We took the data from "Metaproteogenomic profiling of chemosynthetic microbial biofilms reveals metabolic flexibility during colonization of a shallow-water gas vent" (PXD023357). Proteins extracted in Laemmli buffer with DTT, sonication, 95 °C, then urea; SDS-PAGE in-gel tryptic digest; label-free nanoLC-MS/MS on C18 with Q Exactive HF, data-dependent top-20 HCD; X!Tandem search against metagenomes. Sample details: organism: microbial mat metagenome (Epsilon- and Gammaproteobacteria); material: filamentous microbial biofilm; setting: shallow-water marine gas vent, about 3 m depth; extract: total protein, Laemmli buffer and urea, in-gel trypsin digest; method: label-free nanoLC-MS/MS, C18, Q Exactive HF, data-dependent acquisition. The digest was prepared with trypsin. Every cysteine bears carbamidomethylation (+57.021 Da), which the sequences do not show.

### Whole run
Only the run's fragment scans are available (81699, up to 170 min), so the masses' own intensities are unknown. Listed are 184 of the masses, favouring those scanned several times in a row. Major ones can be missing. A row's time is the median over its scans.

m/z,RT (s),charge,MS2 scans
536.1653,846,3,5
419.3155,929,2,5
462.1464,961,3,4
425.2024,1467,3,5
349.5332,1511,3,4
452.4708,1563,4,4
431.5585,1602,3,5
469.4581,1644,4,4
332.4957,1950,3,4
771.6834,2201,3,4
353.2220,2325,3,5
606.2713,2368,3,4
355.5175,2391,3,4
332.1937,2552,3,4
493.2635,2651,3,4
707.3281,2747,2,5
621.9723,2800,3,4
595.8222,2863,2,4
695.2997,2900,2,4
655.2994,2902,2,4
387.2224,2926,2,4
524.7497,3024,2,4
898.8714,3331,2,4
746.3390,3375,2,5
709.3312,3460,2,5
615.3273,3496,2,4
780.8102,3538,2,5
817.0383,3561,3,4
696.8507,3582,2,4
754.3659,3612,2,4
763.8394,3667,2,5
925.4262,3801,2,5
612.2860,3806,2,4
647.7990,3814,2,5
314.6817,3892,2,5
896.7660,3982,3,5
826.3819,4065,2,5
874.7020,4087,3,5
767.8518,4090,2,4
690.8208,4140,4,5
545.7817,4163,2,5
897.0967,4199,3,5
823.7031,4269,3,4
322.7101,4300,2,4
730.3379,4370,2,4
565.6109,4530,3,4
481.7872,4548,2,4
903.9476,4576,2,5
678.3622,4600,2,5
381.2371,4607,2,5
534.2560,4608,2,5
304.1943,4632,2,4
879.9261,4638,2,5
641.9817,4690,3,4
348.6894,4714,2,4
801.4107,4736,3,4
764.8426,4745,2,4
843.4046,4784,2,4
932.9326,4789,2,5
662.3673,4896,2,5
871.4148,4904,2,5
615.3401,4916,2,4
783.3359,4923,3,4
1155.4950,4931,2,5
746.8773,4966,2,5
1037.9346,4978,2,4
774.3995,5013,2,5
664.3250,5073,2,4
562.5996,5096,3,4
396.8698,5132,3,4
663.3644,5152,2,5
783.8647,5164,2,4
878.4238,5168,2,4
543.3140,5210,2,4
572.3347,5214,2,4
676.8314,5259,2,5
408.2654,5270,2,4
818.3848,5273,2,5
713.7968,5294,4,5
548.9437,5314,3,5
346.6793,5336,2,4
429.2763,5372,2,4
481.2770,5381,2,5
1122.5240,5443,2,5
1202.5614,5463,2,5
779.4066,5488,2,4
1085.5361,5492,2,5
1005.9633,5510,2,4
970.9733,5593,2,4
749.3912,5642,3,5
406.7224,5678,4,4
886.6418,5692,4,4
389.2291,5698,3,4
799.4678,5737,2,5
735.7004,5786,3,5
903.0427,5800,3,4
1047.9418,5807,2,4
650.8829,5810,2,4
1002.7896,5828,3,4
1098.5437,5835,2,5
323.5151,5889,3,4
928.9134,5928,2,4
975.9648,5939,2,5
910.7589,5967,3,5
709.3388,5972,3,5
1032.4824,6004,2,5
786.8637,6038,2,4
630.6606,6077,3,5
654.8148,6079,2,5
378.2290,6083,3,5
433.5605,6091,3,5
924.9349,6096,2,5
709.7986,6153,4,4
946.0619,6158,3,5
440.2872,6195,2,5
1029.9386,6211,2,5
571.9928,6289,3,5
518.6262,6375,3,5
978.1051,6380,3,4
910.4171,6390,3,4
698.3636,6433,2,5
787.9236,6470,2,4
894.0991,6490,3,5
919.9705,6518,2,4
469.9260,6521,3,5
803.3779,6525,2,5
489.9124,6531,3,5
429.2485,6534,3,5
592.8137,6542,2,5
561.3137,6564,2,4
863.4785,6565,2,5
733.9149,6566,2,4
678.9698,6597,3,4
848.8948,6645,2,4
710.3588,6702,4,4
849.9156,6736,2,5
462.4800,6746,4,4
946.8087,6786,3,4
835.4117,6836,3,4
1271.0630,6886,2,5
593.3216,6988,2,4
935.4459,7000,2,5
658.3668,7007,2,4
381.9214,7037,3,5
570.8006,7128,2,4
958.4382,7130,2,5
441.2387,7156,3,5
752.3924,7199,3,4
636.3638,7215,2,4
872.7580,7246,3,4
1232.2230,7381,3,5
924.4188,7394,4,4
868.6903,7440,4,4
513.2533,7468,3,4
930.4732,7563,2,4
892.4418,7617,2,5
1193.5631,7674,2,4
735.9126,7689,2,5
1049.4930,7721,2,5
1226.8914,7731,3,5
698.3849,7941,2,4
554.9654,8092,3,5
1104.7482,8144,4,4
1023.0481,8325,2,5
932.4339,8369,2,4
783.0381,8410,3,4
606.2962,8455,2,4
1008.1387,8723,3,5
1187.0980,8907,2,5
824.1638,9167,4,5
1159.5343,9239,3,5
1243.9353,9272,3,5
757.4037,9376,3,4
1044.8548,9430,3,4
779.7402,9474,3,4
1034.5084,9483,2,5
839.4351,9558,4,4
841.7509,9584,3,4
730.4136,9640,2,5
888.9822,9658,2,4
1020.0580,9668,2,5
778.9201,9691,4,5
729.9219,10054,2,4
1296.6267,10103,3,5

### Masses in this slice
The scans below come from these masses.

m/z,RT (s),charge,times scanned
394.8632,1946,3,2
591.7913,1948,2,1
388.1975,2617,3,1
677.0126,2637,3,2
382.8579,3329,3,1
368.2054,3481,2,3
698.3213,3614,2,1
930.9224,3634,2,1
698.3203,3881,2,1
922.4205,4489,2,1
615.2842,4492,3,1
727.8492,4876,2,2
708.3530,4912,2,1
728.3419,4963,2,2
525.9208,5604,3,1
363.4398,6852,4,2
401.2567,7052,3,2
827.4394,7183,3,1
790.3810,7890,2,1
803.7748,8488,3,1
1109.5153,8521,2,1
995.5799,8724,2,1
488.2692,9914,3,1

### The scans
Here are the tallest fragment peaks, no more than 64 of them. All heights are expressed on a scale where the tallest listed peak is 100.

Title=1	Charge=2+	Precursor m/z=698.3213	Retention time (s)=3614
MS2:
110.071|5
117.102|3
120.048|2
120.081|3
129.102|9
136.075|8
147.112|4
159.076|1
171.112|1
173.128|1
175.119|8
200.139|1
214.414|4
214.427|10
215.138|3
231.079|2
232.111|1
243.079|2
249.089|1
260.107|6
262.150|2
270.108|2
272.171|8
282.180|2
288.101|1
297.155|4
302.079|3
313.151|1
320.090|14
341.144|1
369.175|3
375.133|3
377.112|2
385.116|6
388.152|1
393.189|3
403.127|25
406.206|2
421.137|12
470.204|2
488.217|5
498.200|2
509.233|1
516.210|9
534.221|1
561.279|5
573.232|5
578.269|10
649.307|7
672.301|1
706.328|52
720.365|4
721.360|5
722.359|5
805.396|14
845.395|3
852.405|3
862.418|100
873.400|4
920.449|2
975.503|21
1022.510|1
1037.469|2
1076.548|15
Annotated peaks:
175.119	y1 +R
262.150	y2 +S
393.189	y3 +M
578.269	y5 +GQ
649.307	y6 +A
706.328	y7 +G
805.396	y8 +V
862.418	y9 +G
975.503	y10 +I
1076.548	y11 +T
320.090	b3 +DGM(+15.99)
421.137	b4 +T
534.221	b5 +I
845.395	y9-NH3
302.079	b3-H2O
403.127	b4-H2O
516.210	b5-H2O
573.232	b6-H2O
672.301	b7-H2O
171.112	int IG
215.138	int TI
231.079	int M(+15.99)T-H2O
232.111	int QM-CO
249.089	int M(+15.99)T
260.107	int QM
Candidate sequences:
1) DGM(+15.99)TIGVGAGQMSR - 99%

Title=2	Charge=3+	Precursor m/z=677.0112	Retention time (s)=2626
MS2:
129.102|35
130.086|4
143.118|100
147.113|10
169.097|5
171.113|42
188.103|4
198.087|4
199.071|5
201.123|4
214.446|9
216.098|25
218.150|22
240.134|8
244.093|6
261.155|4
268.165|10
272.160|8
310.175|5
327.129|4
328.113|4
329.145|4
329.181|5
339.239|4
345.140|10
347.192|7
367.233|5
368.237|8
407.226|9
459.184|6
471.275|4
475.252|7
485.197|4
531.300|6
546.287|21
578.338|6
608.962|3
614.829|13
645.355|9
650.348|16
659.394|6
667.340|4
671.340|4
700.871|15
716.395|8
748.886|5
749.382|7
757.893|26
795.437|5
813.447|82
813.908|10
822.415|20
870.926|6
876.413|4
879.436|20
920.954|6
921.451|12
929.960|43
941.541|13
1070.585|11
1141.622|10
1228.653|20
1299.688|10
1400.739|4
Annotated peaks: -
Candidate sequences: not identified

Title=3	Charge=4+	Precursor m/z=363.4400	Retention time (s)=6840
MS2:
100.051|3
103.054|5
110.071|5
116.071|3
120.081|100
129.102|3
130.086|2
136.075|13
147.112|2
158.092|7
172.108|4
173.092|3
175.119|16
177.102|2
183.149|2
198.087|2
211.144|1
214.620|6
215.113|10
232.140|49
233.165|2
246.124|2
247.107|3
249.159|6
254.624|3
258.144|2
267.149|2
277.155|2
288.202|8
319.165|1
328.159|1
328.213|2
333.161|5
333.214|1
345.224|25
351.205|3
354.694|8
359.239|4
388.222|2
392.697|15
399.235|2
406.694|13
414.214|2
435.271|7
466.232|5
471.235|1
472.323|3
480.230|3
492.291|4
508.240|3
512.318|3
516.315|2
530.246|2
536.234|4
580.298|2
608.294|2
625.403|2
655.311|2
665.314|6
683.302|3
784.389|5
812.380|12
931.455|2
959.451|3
Annotated peaks:
175.119	y1 +R
232.140	y2 +G
345.224	y3 +I
492.291	y4 +F
277.155	b2 +YL
414.214	b3 +H
471.235	b4 +G
608.294	b5 +H
665.314	b6 +G
333.161	b6++
812.380	b7 +F
406.694	b7++
959.451	b8 +F
480.230	b8++
158.092	y1-NH3
215.113	y2-NH3
249.159	a2
580.298	a5
784.389	a7
931.455	a8
110.071	immonium H
120.081	immonium F
136.075	immonium Y
Candidate sequences:
1) YLHGHGFFFIGR - 99%

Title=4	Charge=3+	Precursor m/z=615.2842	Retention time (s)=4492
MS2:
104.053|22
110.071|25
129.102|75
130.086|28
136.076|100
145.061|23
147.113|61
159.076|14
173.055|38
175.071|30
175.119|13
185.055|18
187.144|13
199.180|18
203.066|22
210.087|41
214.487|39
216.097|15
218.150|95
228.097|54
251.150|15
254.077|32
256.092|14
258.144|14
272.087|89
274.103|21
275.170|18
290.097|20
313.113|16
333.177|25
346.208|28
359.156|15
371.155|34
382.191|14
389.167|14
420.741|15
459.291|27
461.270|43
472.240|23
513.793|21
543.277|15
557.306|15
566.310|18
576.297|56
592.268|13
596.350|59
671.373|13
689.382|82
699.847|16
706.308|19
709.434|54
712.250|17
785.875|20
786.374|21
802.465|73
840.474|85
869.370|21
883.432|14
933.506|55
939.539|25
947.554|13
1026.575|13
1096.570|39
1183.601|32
Annotated peaks:
147.113	y1 +K
218.150	y2 +A
333.177	y3 +D
461.270	y4 +K
576.297	y5 +D
689.382	y6 +I
802.465	y7 +I
933.506	y8 +M
1096.570	y9 +Y
1183.601	y10 +S
699.847	y12++ +NT
785.875	y14++ +GD
173.055	b2 +DG
274.103	b3 +T
129.102	y1-H2O
130.086	y1-NH3
671.373	y6-H2O
256.092	b3-H2O
313.113	b4-H2O
145.061	a2
159.076	int GT
216.097	int NT
359.156	int DKD
472.240	int IDKD
104.053	immonium M
136.076	immonium Y
786.374	y14++ M+1
Candidate sequences:
1) DGTGDNTSYMIIDKDAK - 99%

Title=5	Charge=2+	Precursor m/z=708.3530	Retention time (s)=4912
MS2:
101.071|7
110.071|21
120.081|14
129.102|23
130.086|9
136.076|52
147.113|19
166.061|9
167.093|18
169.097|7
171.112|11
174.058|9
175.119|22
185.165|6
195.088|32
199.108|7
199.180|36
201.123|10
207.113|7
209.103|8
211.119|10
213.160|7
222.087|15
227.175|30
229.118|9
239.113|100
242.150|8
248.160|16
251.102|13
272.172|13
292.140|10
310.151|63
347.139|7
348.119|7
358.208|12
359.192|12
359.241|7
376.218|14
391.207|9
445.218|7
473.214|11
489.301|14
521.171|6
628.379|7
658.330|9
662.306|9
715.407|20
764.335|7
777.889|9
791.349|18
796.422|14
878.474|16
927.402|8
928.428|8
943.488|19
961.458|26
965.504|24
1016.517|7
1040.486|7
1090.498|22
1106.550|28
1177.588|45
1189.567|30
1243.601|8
Annotated peaks:
147.113	y1 +K
248.160	y2 +T
376.218	y3 +Q
489.301	y4 +L
796.422	y7 +SGY
943.488	y8 +F
1106.550	y9 +Y
1177.588	y10 +A
239.113	b2 +TH
310.151	b3 +A
473.214	b4 +Y
764.335	b7 +FSG
927.402	b8 +Y
1040.486	b9 +L
129.102	y1-H2O
130.086	y1-NH3
358.208	y3-H2O
359.192	y3-NH3
292.140	b3-H2O
211.119	a2
445.218	a4
209.103	int HA
242.150	int LQ
101.071	immonium Q
110.071	immonium H
120.081	immonium F
136.076	immonium Y
Candidate sequences:
1) THAYFSGYLQTK - 99%

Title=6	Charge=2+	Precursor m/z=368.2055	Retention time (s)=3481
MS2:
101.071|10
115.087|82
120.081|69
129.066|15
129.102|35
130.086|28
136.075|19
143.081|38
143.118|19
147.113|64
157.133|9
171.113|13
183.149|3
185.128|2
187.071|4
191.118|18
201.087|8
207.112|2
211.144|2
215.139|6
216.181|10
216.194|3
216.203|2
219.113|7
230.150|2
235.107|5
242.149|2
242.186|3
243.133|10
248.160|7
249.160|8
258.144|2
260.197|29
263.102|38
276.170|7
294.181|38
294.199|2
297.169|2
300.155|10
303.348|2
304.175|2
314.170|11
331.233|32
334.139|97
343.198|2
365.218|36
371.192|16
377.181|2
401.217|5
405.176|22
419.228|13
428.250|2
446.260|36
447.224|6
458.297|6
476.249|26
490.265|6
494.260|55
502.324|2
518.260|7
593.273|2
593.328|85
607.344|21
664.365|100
Annotated peaks:
147.113	y1 +K
365.218	y3 +FA
494.260	y4 +E
593.328	y5 +V
297.169	y5++
664.365	y6 +A
143.081	b2 +AA
242.149	b3 +V
371.192	b4 +E
518.260	b5 +F
129.102	y1-H2O
130.086	y1-NH3
476.249	y4-H2O
115.087	a2
343.198	a4
490.265	a5
143.118	int AV-CO
171.113	int AV
191.118	int FA-CO
219.113	int FA
300.155	int AVE
447.224	int AVEF
120.081	immonium F
Candidate sequences:
1) AAVEFAK - 85%

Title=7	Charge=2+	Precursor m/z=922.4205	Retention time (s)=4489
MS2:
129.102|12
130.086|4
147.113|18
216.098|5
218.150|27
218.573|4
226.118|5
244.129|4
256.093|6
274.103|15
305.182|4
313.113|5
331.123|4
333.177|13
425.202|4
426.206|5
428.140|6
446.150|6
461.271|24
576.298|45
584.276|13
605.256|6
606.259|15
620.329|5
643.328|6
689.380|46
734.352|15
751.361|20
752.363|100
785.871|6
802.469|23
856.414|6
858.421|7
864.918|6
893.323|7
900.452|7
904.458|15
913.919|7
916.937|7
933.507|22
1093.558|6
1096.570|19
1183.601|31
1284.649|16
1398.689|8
Same neutral mass as scan 4, at another charge and at about the same time. Shared peaks include that scan's y4, y5, y6, y7, y8, y9, y10 and y14++.
Annotated peaks:
147.113	y1 +K
218.150	y2 +A
333.177	y3 +D
461.271	y4 +K
576.298	y5 +D
689.380	y6 +I
802.469	y7 +I
933.507	y8 +M
1096.570	y9 +Y
1183.601	y10 +S
1284.649	y11 +T
1398.689	y12 +N
785.871	y14++ +GD
274.103	b3 +DGT
331.123	b4 +G
446.150	b5 +D
129.102	y1-H2O
130.086	y1-NH3
256.093	b3-H2O
313.113	b4-H2O
428.140	b5-H2O
893.323	b9-H2O
216.098	int NT
244.129	int DK
Candidate sequences:
1) DGTGDNTSYMIIDKDAK - 99%

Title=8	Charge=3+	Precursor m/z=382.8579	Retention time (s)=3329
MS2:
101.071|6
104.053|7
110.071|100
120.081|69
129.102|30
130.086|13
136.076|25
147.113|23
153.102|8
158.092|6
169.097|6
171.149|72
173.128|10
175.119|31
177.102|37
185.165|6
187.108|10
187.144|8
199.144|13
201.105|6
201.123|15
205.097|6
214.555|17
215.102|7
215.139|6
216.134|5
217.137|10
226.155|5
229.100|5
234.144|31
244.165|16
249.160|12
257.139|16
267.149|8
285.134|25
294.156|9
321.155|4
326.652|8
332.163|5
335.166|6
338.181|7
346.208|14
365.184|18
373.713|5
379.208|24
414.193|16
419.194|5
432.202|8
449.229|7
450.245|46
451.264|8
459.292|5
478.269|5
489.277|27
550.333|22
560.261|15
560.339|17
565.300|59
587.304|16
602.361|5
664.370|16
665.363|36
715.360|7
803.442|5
Annotated peaks:
175.119	y1 +R
379.208	y3 +GF
450.245	y4 +A
587.304	y5 +H
294.156	y5++
715.360	y6 +Q
285.134	b2 +HF
432.202	b3 +F
560.261	b4 +Q
158.092	y1-NH3
414.193	b3-H2O
257.139	a2
101.071	immonium Q
110.071	immonium H
120.081	immonium F
Candidate sequences:
1) HFFQHAGFR - 99%

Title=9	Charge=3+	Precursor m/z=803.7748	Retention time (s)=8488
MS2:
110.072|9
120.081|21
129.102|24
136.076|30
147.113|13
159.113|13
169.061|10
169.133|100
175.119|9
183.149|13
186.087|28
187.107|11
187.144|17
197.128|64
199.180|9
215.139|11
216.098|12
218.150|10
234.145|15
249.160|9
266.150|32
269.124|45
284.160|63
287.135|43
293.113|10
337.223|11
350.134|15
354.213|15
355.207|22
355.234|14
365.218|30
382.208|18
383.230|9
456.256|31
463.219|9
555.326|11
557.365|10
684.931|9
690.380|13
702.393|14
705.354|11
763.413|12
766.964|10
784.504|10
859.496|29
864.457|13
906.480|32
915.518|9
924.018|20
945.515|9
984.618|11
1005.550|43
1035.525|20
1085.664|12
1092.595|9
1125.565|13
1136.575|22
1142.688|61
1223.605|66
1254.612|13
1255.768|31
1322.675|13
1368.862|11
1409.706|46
Annotated peaks:
147.113	y1 +K
234.145	y2 +S
557.365	y5 +PLI
784.504	y7 +AR
984.618	y9 +SI
1085.664	y10 +T
1142.688	y11 +G
1255.768	y12 +L
1368.862	y13 +L
684.931	y13++
859.496	y16++ +GEY
924.018	y17++ +E
1005.550	y18++ +Y
186.087	b2 +AN
287.135	b3 +T
129.102	y1-H2O
169.061	b2-NH3
269.124	b3-H2O
382.208	b4-H2O
350.134	int YEG
463.219	int IYEG
136.076	immonium Y
Candidate sequences:
1) ANTIYEGEYLLGTSIARPLISK - 99%

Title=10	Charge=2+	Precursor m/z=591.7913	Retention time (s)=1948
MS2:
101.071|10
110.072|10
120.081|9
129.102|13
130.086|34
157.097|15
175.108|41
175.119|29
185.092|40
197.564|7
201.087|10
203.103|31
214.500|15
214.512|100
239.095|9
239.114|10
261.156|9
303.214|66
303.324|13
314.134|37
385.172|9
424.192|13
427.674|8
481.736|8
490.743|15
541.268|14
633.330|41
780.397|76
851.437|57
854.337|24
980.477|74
Annotated peaks:
175.119	y1 +R
303.214	y2 +K
633.330	y5 +SQD
780.397	y6 +F
851.437	y7 +A
980.477	y8 +E
490.743	y8++
541.268	y9++ +T
203.103	b2 +TT
481.736	y8-H2O++
185.092	b2-H2O
314.134	b3-H2O
385.172	b4-H2O
175.108	a2
201.087	int EA
101.071	immonium Q
120.081	immonium F
Candidate sequences:
1) TTEAFSQDKR - 99%

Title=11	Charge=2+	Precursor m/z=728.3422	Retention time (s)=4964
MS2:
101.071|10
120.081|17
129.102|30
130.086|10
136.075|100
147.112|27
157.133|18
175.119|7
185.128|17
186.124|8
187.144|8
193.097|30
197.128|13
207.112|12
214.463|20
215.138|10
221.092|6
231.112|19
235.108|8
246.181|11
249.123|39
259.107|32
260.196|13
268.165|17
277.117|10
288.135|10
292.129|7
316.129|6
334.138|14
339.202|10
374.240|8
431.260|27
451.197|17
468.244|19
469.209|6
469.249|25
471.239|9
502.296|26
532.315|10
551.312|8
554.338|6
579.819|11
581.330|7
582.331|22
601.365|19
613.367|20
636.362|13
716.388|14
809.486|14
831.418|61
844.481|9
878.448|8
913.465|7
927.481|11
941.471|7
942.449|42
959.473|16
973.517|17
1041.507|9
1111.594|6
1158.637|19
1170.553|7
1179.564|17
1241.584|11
Annotated peaks:
147.112	y1 +K
260.196	y2 +I
374.240	y3 +N
431.260	y4 +G
502.296	y5 +A
601.365	y6 +V
716.388	y7 +D
831.418	y8 +N(+0.98)
959.473	y9 +Q
1179.564	y11 +GY
277.117	b2 +EF
334.138	b3 +G
129.102	y1-H2O
130.086	y1-NH3
941.471	y9-H2O
942.449	y9-NH3
471.239	y9-H2O++
259.107	b2-H2O
316.129	b3-H2O
249.123	a2
193.097	int GY-CO
221.092	int GY
292.129	int YQ
101.071	immonium Q
120.081	immonium F
136.075	immonium Y
Candidate sequences:
1) EFGYQN(+0.98)DVAGNIK - 99%

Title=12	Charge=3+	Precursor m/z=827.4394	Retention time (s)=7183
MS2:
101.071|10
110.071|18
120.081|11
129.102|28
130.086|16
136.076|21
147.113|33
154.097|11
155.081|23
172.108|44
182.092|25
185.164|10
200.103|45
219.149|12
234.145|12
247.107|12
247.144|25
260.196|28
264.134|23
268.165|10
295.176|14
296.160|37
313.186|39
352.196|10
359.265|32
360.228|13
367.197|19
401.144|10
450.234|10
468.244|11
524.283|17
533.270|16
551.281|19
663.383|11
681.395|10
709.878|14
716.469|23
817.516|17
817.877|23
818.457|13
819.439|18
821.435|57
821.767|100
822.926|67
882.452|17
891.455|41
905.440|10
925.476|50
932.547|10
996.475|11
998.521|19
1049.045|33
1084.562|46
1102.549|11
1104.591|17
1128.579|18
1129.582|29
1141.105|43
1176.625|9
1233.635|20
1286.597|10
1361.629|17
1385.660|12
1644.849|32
Annotated peaks: -
Candidate sequences: unassigned

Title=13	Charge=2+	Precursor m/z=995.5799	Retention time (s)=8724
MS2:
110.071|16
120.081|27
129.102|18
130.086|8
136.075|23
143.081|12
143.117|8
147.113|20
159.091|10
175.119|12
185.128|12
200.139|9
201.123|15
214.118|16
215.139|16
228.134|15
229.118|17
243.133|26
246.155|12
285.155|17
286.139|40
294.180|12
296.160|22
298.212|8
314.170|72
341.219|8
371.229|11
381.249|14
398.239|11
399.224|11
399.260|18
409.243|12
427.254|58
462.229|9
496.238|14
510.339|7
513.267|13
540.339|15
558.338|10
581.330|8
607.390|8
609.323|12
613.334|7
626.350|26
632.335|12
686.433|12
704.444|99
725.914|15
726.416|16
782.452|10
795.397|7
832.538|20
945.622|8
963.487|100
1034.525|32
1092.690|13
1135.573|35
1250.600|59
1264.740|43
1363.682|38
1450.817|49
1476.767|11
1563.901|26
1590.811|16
Annotated peaks:
147.113	y1 +K
510.339	y4 +HLI
607.390	y5 +P
704.444	y6 +P
832.538	y7 +K
945.622	y8 +I
1092.690	y9 +F
1264.740	y11 +GD
1450.817	y12 +W
725.914	y12++
1563.901	y13 +I
782.452	y13++
243.133	b2 +EI
314.170	b3 +A
427.254	b4 +I
540.339	b5 +I
726.416	b6 +W
129.102	y1-H2O
130.086	y1-NH3
296.160	b3-H2O
409.243	b4-H2O
215.139	a2
399.260	a4
185.128	int IA
298.212	int IAI
558.338	int PPHLI
110.071	immonium H
120.081	immonium F
159.091	immonium W
Candidate sequences:
1) EIAIIWGDFIKPPHLIK - 99%

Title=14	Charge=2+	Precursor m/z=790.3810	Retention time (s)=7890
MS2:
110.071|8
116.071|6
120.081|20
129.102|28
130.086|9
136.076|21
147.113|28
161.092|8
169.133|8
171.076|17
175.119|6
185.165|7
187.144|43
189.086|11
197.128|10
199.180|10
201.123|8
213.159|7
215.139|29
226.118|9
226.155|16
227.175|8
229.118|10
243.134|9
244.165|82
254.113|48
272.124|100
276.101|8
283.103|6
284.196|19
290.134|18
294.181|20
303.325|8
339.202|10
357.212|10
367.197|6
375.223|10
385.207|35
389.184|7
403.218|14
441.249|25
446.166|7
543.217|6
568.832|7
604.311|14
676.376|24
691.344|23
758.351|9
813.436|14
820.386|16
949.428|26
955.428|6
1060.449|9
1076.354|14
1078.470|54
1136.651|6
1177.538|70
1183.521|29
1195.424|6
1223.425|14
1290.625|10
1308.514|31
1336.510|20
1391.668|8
Annotated peaks:
147.113	y1 +K
294.181	y2 +F
441.249	y3 +F
604.311	y4 +Y
691.344	y5 +S
820.386	y6 +E
949.428	y7 +E
1078.470	y8 +E
1177.538	y9 +V
1290.625	y10 +I
1391.668	y11 +T
189.086	b2 +ST
290.134	b3 +T
403.218	b4 +I
129.102	y1-H2O
130.086	y1-NH3
171.076	b2-H2O
272.124	b3-H2O
385.207	b4-H2O
161.092	a2
375.223	a4
185.165	int IV-CO
187.144	int TI-CO
197.128	int TI-H2O
201.123	int VE-CO
213.159	int IV
215.139	int TI
229.118	int VE
120.081	immonium F
136.076	immonium Y
Candidate sequences:
1) STTIVEEESYFFK - 99%

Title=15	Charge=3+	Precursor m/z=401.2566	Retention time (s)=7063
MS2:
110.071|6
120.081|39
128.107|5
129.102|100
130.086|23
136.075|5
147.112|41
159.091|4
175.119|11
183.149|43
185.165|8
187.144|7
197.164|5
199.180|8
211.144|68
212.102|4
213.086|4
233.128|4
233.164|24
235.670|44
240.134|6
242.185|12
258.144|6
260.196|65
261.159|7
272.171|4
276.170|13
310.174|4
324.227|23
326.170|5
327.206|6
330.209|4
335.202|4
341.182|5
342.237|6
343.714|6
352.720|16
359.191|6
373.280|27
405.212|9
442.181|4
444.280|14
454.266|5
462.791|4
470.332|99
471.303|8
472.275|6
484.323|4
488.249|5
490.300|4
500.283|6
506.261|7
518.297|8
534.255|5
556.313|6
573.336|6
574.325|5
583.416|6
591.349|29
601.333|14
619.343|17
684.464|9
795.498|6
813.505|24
Annotated peaks:
147.112	y1 +K
260.196	y2 +L
373.280	y3 +L
187.144	y3++
470.332	y4 +P
235.670	y4++
583.416	y5 +I
684.464	y6 +T
813.505	y7 +E
471.303	y8++ +K
261.159	b2 +IF
518.297	b4 +KE
619.343	b5 +T
310.174	b5++
129.102	y1-H2O
130.086	y1-NH3
242.185	y2-H2O
795.498	y7-H2O
462.791	y8-NH3++
500.283	b4-H2O
601.333	b5-H2O
233.164	a2
490.300	a4
591.349	a5
183.149	int IP-CO
211.144	int IP
240.134	int KE-H2O
258.144	int KE
276.170	int FK
324.227	int IPL
341.182	int KET-H2O
359.191	int KET
405.212	int FKE
472.275	int KETI
506.261	int FKET
120.081	immonium F
Candidate sequences:
1) IFKETIPLLK - 99%

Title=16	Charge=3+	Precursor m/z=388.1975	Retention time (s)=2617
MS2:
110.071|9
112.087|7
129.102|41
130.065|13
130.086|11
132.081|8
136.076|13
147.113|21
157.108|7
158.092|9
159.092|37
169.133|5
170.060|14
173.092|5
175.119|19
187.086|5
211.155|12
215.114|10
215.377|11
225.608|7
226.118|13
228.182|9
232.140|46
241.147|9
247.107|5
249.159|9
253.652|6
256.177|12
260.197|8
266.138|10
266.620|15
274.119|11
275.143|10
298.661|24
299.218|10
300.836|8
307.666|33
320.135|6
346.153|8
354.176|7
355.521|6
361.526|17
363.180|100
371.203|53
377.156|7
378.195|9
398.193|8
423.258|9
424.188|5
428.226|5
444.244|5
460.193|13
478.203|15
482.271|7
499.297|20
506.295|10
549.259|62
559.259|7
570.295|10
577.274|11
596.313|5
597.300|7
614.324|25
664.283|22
Annotated peaks:
175.119	y1 +R
232.140	y2 +G
363.180	y3 +M
549.259	y4 +W
664.283	y5 +D
256.177	b2 +RV
371.203	b3 +D
499.297	b4 +K
614.324	b5 +D
307.666	b5++
157.108	y1-H2O
158.092	y1-NH3
215.114	y2-NH3
346.153	y3-NH3
266.620	y4-NH3++
354.176	b3-NH3
482.271	b4-NH3
241.147	b4-H2O++
596.313	b5-H2O
597.300	b5-NH3
298.661	b5-H2O++
228.182	a2
112.087	immonium R-NH3
159.092	immonium W
Candidate sequences:
1) RVDKDWMGR - 99%

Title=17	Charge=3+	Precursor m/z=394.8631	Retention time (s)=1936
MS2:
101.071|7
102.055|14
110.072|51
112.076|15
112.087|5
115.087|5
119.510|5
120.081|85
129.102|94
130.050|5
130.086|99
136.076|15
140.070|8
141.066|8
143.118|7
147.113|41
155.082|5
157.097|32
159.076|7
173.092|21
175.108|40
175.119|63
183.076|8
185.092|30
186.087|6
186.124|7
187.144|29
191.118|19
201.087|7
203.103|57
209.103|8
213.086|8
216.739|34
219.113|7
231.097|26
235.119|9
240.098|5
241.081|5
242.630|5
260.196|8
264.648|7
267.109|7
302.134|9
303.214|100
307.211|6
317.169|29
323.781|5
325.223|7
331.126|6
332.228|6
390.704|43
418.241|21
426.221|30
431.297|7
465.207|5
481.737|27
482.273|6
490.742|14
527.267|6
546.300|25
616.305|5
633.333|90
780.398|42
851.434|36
Same neutral mass as scan 10, at another charge and at about the same time. The peaks in common include scan 10's b2, y1, y2, y5, y6, y7 and y8++.
Annotated peaks:
175.119	y1 +R
303.214	y2 +K
418.241	y3 +D
546.300	y4 +Q
633.333	y5 +S
317.169	y5++
780.398	y6 +F
390.704	y6++
851.434	y7 +A
426.221	y7++
490.742	y8++ +E
203.103	b2 +TT
264.648	y4-H2O++
616.305	y5-NH3
481.737	y8-H2O++
185.092	b2-H2O
175.108	a2
173.092	int EA-CO
183.076	int EA-H2O
191.118	int AF-CO
201.087	int EA
213.086	int TE-H2O
219.113	int AF
231.097	int TE
302.134	int TEA
331.126	int SQD
101.071	immonium Q
102.055	immonium E
112.087	immonium R-NH3
120.081	immonium F
Candidate sequences:
1) TTEAFSQDKR - 99%

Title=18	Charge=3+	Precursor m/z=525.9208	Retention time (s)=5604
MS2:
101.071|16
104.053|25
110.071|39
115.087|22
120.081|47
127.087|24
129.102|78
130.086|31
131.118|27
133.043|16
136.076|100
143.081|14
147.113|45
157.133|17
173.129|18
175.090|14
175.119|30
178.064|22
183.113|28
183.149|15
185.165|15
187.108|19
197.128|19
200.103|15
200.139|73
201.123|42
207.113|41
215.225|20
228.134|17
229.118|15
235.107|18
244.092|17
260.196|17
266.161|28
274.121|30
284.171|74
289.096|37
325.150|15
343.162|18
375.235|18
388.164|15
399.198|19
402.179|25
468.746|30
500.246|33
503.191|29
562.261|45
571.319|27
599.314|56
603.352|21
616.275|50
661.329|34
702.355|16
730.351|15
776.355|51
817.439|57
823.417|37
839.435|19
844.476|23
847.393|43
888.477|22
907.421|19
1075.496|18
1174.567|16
Annotated peaks:
147.113	y1 +K
284.171	y2 +H
399.198	y3 +D
200.103	y3++
562.261	y4 +Y
661.329	y5 +V
776.355	y6 +D
847.393	y7 +A
1075.496	y9 +DI
1174.567	y10 +V
274.121	b2 +IC
402.179	b3 +Q
616.275	b5 +VD
129.102	y1-H2O
130.086	y1-NH3
266.161	y2-H2O
343.162	int QVD
388.164	int CQV
503.191	int CQVD
101.071	immonium Q
110.071	immonium H
133.043	immonium C(cam)
136.076	immonium Y
Candidate sequences:
1) ICQVDIADVYDHK - 50%
2) LCQVDIADVYDHK - 50%
Mass alone cannot separate the I and L versions.

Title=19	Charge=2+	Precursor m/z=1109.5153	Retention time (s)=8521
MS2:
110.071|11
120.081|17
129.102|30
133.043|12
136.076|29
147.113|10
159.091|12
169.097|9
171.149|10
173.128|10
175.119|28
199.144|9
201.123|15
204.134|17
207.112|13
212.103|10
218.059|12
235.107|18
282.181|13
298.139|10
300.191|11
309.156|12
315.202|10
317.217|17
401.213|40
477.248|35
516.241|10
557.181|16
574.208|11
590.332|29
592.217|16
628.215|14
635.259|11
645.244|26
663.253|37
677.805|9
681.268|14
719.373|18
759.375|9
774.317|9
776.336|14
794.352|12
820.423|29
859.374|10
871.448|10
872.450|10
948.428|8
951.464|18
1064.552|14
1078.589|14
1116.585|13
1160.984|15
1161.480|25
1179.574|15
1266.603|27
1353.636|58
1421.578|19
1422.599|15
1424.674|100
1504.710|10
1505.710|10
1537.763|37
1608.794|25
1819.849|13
Annotated peaks:
147.113	y1 +K
204.134	y2 +G
317.217	y3 +I
477.248	y4 +C
590.332	y5 +L
719.373	y6 +E
820.423	y7 +T
951.464	y8 +M
1064.552	y9 +I
1179.574	y10 +D
1266.603	y11 +S
1353.636	y12 +S
1424.674	y13 +A
1537.763	y14 +I
1608.794	y15 +A
235.107	b2 +SF
681.268	b7
794.352	b8 +I
129.102	y1-H2O
300.191	y3-NH3
592.217	b6-H2O
663.253	b7-H2O
776.336	b8-H2O
207.112	a2
218.059	int GC
120.081	immonium F
133.043	immonium C(cam)
Candidate sequences:
1) SFGCGTAIASSDIMTELCIGK - 99%

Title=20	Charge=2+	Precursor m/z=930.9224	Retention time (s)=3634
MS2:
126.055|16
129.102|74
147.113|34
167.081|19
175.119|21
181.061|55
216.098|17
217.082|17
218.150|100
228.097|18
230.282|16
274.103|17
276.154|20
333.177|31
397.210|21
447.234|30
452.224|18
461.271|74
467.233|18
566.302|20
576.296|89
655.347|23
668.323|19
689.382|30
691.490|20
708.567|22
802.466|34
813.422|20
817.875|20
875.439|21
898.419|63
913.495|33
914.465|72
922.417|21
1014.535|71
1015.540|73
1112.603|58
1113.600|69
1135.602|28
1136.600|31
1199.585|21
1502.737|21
Annotated peaks:
147.113	y1 +K
218.150	y2 +A
333.177	y3 +D
461.271	y4 +K
576.296	y5 +D
689.382	y6 +I
802.466	y7 +I
1199.585	y10 +SYM(+15.99)
274.103	b3 +DGT
129.102	y1-H2O
1135.602	y10-CH4SO
898.419	prec-CH4SO++
216.098	int GTG
1136.600	y10-CH4SO M+1
Candidate sequences:
1) DGTGDNTSYM(+15.99)IIDKDAK via the M+1 peak - 99%

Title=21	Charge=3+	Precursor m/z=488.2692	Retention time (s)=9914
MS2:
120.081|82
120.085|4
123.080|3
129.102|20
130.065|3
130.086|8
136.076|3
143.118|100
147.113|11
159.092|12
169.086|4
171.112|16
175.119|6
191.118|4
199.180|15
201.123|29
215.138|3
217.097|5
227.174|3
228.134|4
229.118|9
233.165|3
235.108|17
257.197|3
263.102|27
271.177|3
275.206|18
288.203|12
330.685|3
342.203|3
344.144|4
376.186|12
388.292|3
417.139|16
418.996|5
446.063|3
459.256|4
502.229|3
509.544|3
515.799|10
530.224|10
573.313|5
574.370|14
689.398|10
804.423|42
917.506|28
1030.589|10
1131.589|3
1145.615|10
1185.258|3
Annotated peaks:
147.113	y1 +K
275.206	y2 +K
388.292	y3 +L
574.370	y4 +W
689.398	y5 +D
804.423	y6 +D
917.506	y7 +I
459.256	y7++
1030.589	y8 +L
515.799	y8++
1145.615	y9 +D
573.313	y9++
171.112	b2 +GL
129.102	y1-H2O
130.086	y1-NH3
257.197	y2-H2O
143.118	a2
199.180	int LI-CO
201.123	int DL-CO
227.174	int LI
229.118	int DL
235.108	int FD-CO
263.102	int FD
342.203	int DLI
344.144	int IDD
376.186	int LFD
417.139	int DDW
530.224	int IDDW
120.081	immonium F
159.092	immonium W
Candidate sequences:
1) GLFDLIDDWLKK - 99%

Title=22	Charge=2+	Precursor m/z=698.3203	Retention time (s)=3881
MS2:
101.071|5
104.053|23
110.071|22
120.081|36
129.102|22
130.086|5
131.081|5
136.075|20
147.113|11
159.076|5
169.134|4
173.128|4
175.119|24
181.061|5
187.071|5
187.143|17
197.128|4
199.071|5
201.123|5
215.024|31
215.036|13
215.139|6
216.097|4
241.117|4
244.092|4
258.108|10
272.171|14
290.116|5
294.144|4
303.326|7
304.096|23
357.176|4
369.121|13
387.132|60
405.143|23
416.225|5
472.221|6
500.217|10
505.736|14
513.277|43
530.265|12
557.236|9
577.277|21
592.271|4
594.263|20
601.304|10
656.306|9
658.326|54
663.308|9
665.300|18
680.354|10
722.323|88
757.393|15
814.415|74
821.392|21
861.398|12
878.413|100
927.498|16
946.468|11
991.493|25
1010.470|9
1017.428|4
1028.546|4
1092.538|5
Annotated peaks:
175.119	y1 +R
594.263	y5
665.300	y6 +A
722.323	y7 +G
821.392	y8 +V
878.413	y9 +G
991.493	y10 +I
1092.538	y11 +T
304.096	b3 +DGM
405.143	b4 +T
530.265	y5-CH4SO
601.304	y6-CH4SO
658.326	y7-CH4SO
757.393	y8-CH4SO
814.415	y9-CH4SO
927.498	y10-CH4SO
1028.546	y11-CH4SO
387.132	b4-H2O
500.217	b5-H2O
557.236	b6-H2O
656.306	b7-H2O
187.143	int TI-CO
197.128	int TI-H2O
215.139	int TI
290.116	int GMT
101.071	immonium Q
104.053	immonium M
Candidate sequences:
1) DGMTIGVGAGQM(+15.99)SR - 99%

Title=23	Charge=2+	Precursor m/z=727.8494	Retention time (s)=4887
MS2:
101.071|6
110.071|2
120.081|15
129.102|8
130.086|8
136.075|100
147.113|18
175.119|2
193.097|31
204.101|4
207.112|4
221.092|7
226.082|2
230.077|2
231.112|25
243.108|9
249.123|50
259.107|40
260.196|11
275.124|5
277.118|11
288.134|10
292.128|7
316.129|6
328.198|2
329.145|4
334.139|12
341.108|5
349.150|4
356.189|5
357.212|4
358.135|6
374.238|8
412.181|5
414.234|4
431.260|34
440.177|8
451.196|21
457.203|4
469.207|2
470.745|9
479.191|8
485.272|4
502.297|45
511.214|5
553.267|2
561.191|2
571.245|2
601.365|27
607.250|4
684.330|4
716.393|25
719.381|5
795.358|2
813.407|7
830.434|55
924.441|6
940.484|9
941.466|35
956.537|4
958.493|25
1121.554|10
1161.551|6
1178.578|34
Against scan 11, the neutral mass is about 0.99 Da lighter. Recurring here: scan 11's b3, y1, y2, y3, y4, y5, y6 and y7. Shifted by that mass: scan 11's y8 to 830.434, y9 to 958.493, y11 to 1178.578.
Annotated peaks:
147.113	y1 +K
260.196	y2 +I
374.238	y3 +N
431.260	y4 +G
502.297	y5 +A
601.365	y6 +V
716.393	y7 +D
830.434	y8 +N
958.493	y9 +Q
1121.554	y10 +Y
1178.578	y11 +G
277.118	b2 +EF
334.139	b3 +G
129.102	y1-H2O
130.086	y1-NH3
357.212	y3-NH3
414.234	y4-NH3
485.272	y5-NH3
813.407	y8-NH3
940.484	y9-H2O
941.466	y9-NH3
470.745	y9-H2O++
1161.551	y11-NH3
259.107	b2-H2O
316.129	b3-H2O
479.191	b4-H2O
607.250	b5-H2O
249.123	a2
193.097	int GY-CO
221.092	int GY
230.077	int ND
243.108	int QN
292.128	int YQ
329.145	int NDV
349.150	int GYQ
356.189	int AGNI
358.135	int QND
457.203	int QNDV
101.071	immonium Q
120.081	immonium F
136.075	immonium Y
Candidate sequences:
1) EFGYQNDVAGNIK - 99%

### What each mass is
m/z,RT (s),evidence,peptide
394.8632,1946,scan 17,TTEAFSQDKR
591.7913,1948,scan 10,TTEAFSQDKR
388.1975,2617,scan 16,RVDKDWMGR
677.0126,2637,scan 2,not assigned
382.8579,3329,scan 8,HFFQHAGFR
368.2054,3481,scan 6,AAVEFAK
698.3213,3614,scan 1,DGM(+15.99)TIGVGAGQMSR
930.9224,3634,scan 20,DGTGDNTSYM(+15.99)IIDKDAK via the M+1 peak
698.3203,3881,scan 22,DGMTIGVGAGQM(+15.99)SR
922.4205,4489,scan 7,DGTGDNTSYMIIDKDAK
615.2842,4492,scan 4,DGTGDNTSYMIIDKDAK
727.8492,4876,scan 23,EFGYQNDVAGNIK
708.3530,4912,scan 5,THAYFSGYLQTK
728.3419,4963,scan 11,EFGYQN(+0.98)DVAGNIK
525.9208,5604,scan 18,ICQVDIADVYDHK (I or L uncertain)
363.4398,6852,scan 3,YLHGHGFFFIGR
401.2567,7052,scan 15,IFKETIPLLK
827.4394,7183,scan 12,not assigned
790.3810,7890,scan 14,STTIVEEESYFFK
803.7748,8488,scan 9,ANTIYEGEYLLGTSIARPLISK
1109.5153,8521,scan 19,SFGCGTAIASSDIMTELCIGK
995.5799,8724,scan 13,EIAIIWGDFIKPPHLIK
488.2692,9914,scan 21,GLFDLIDDWLKK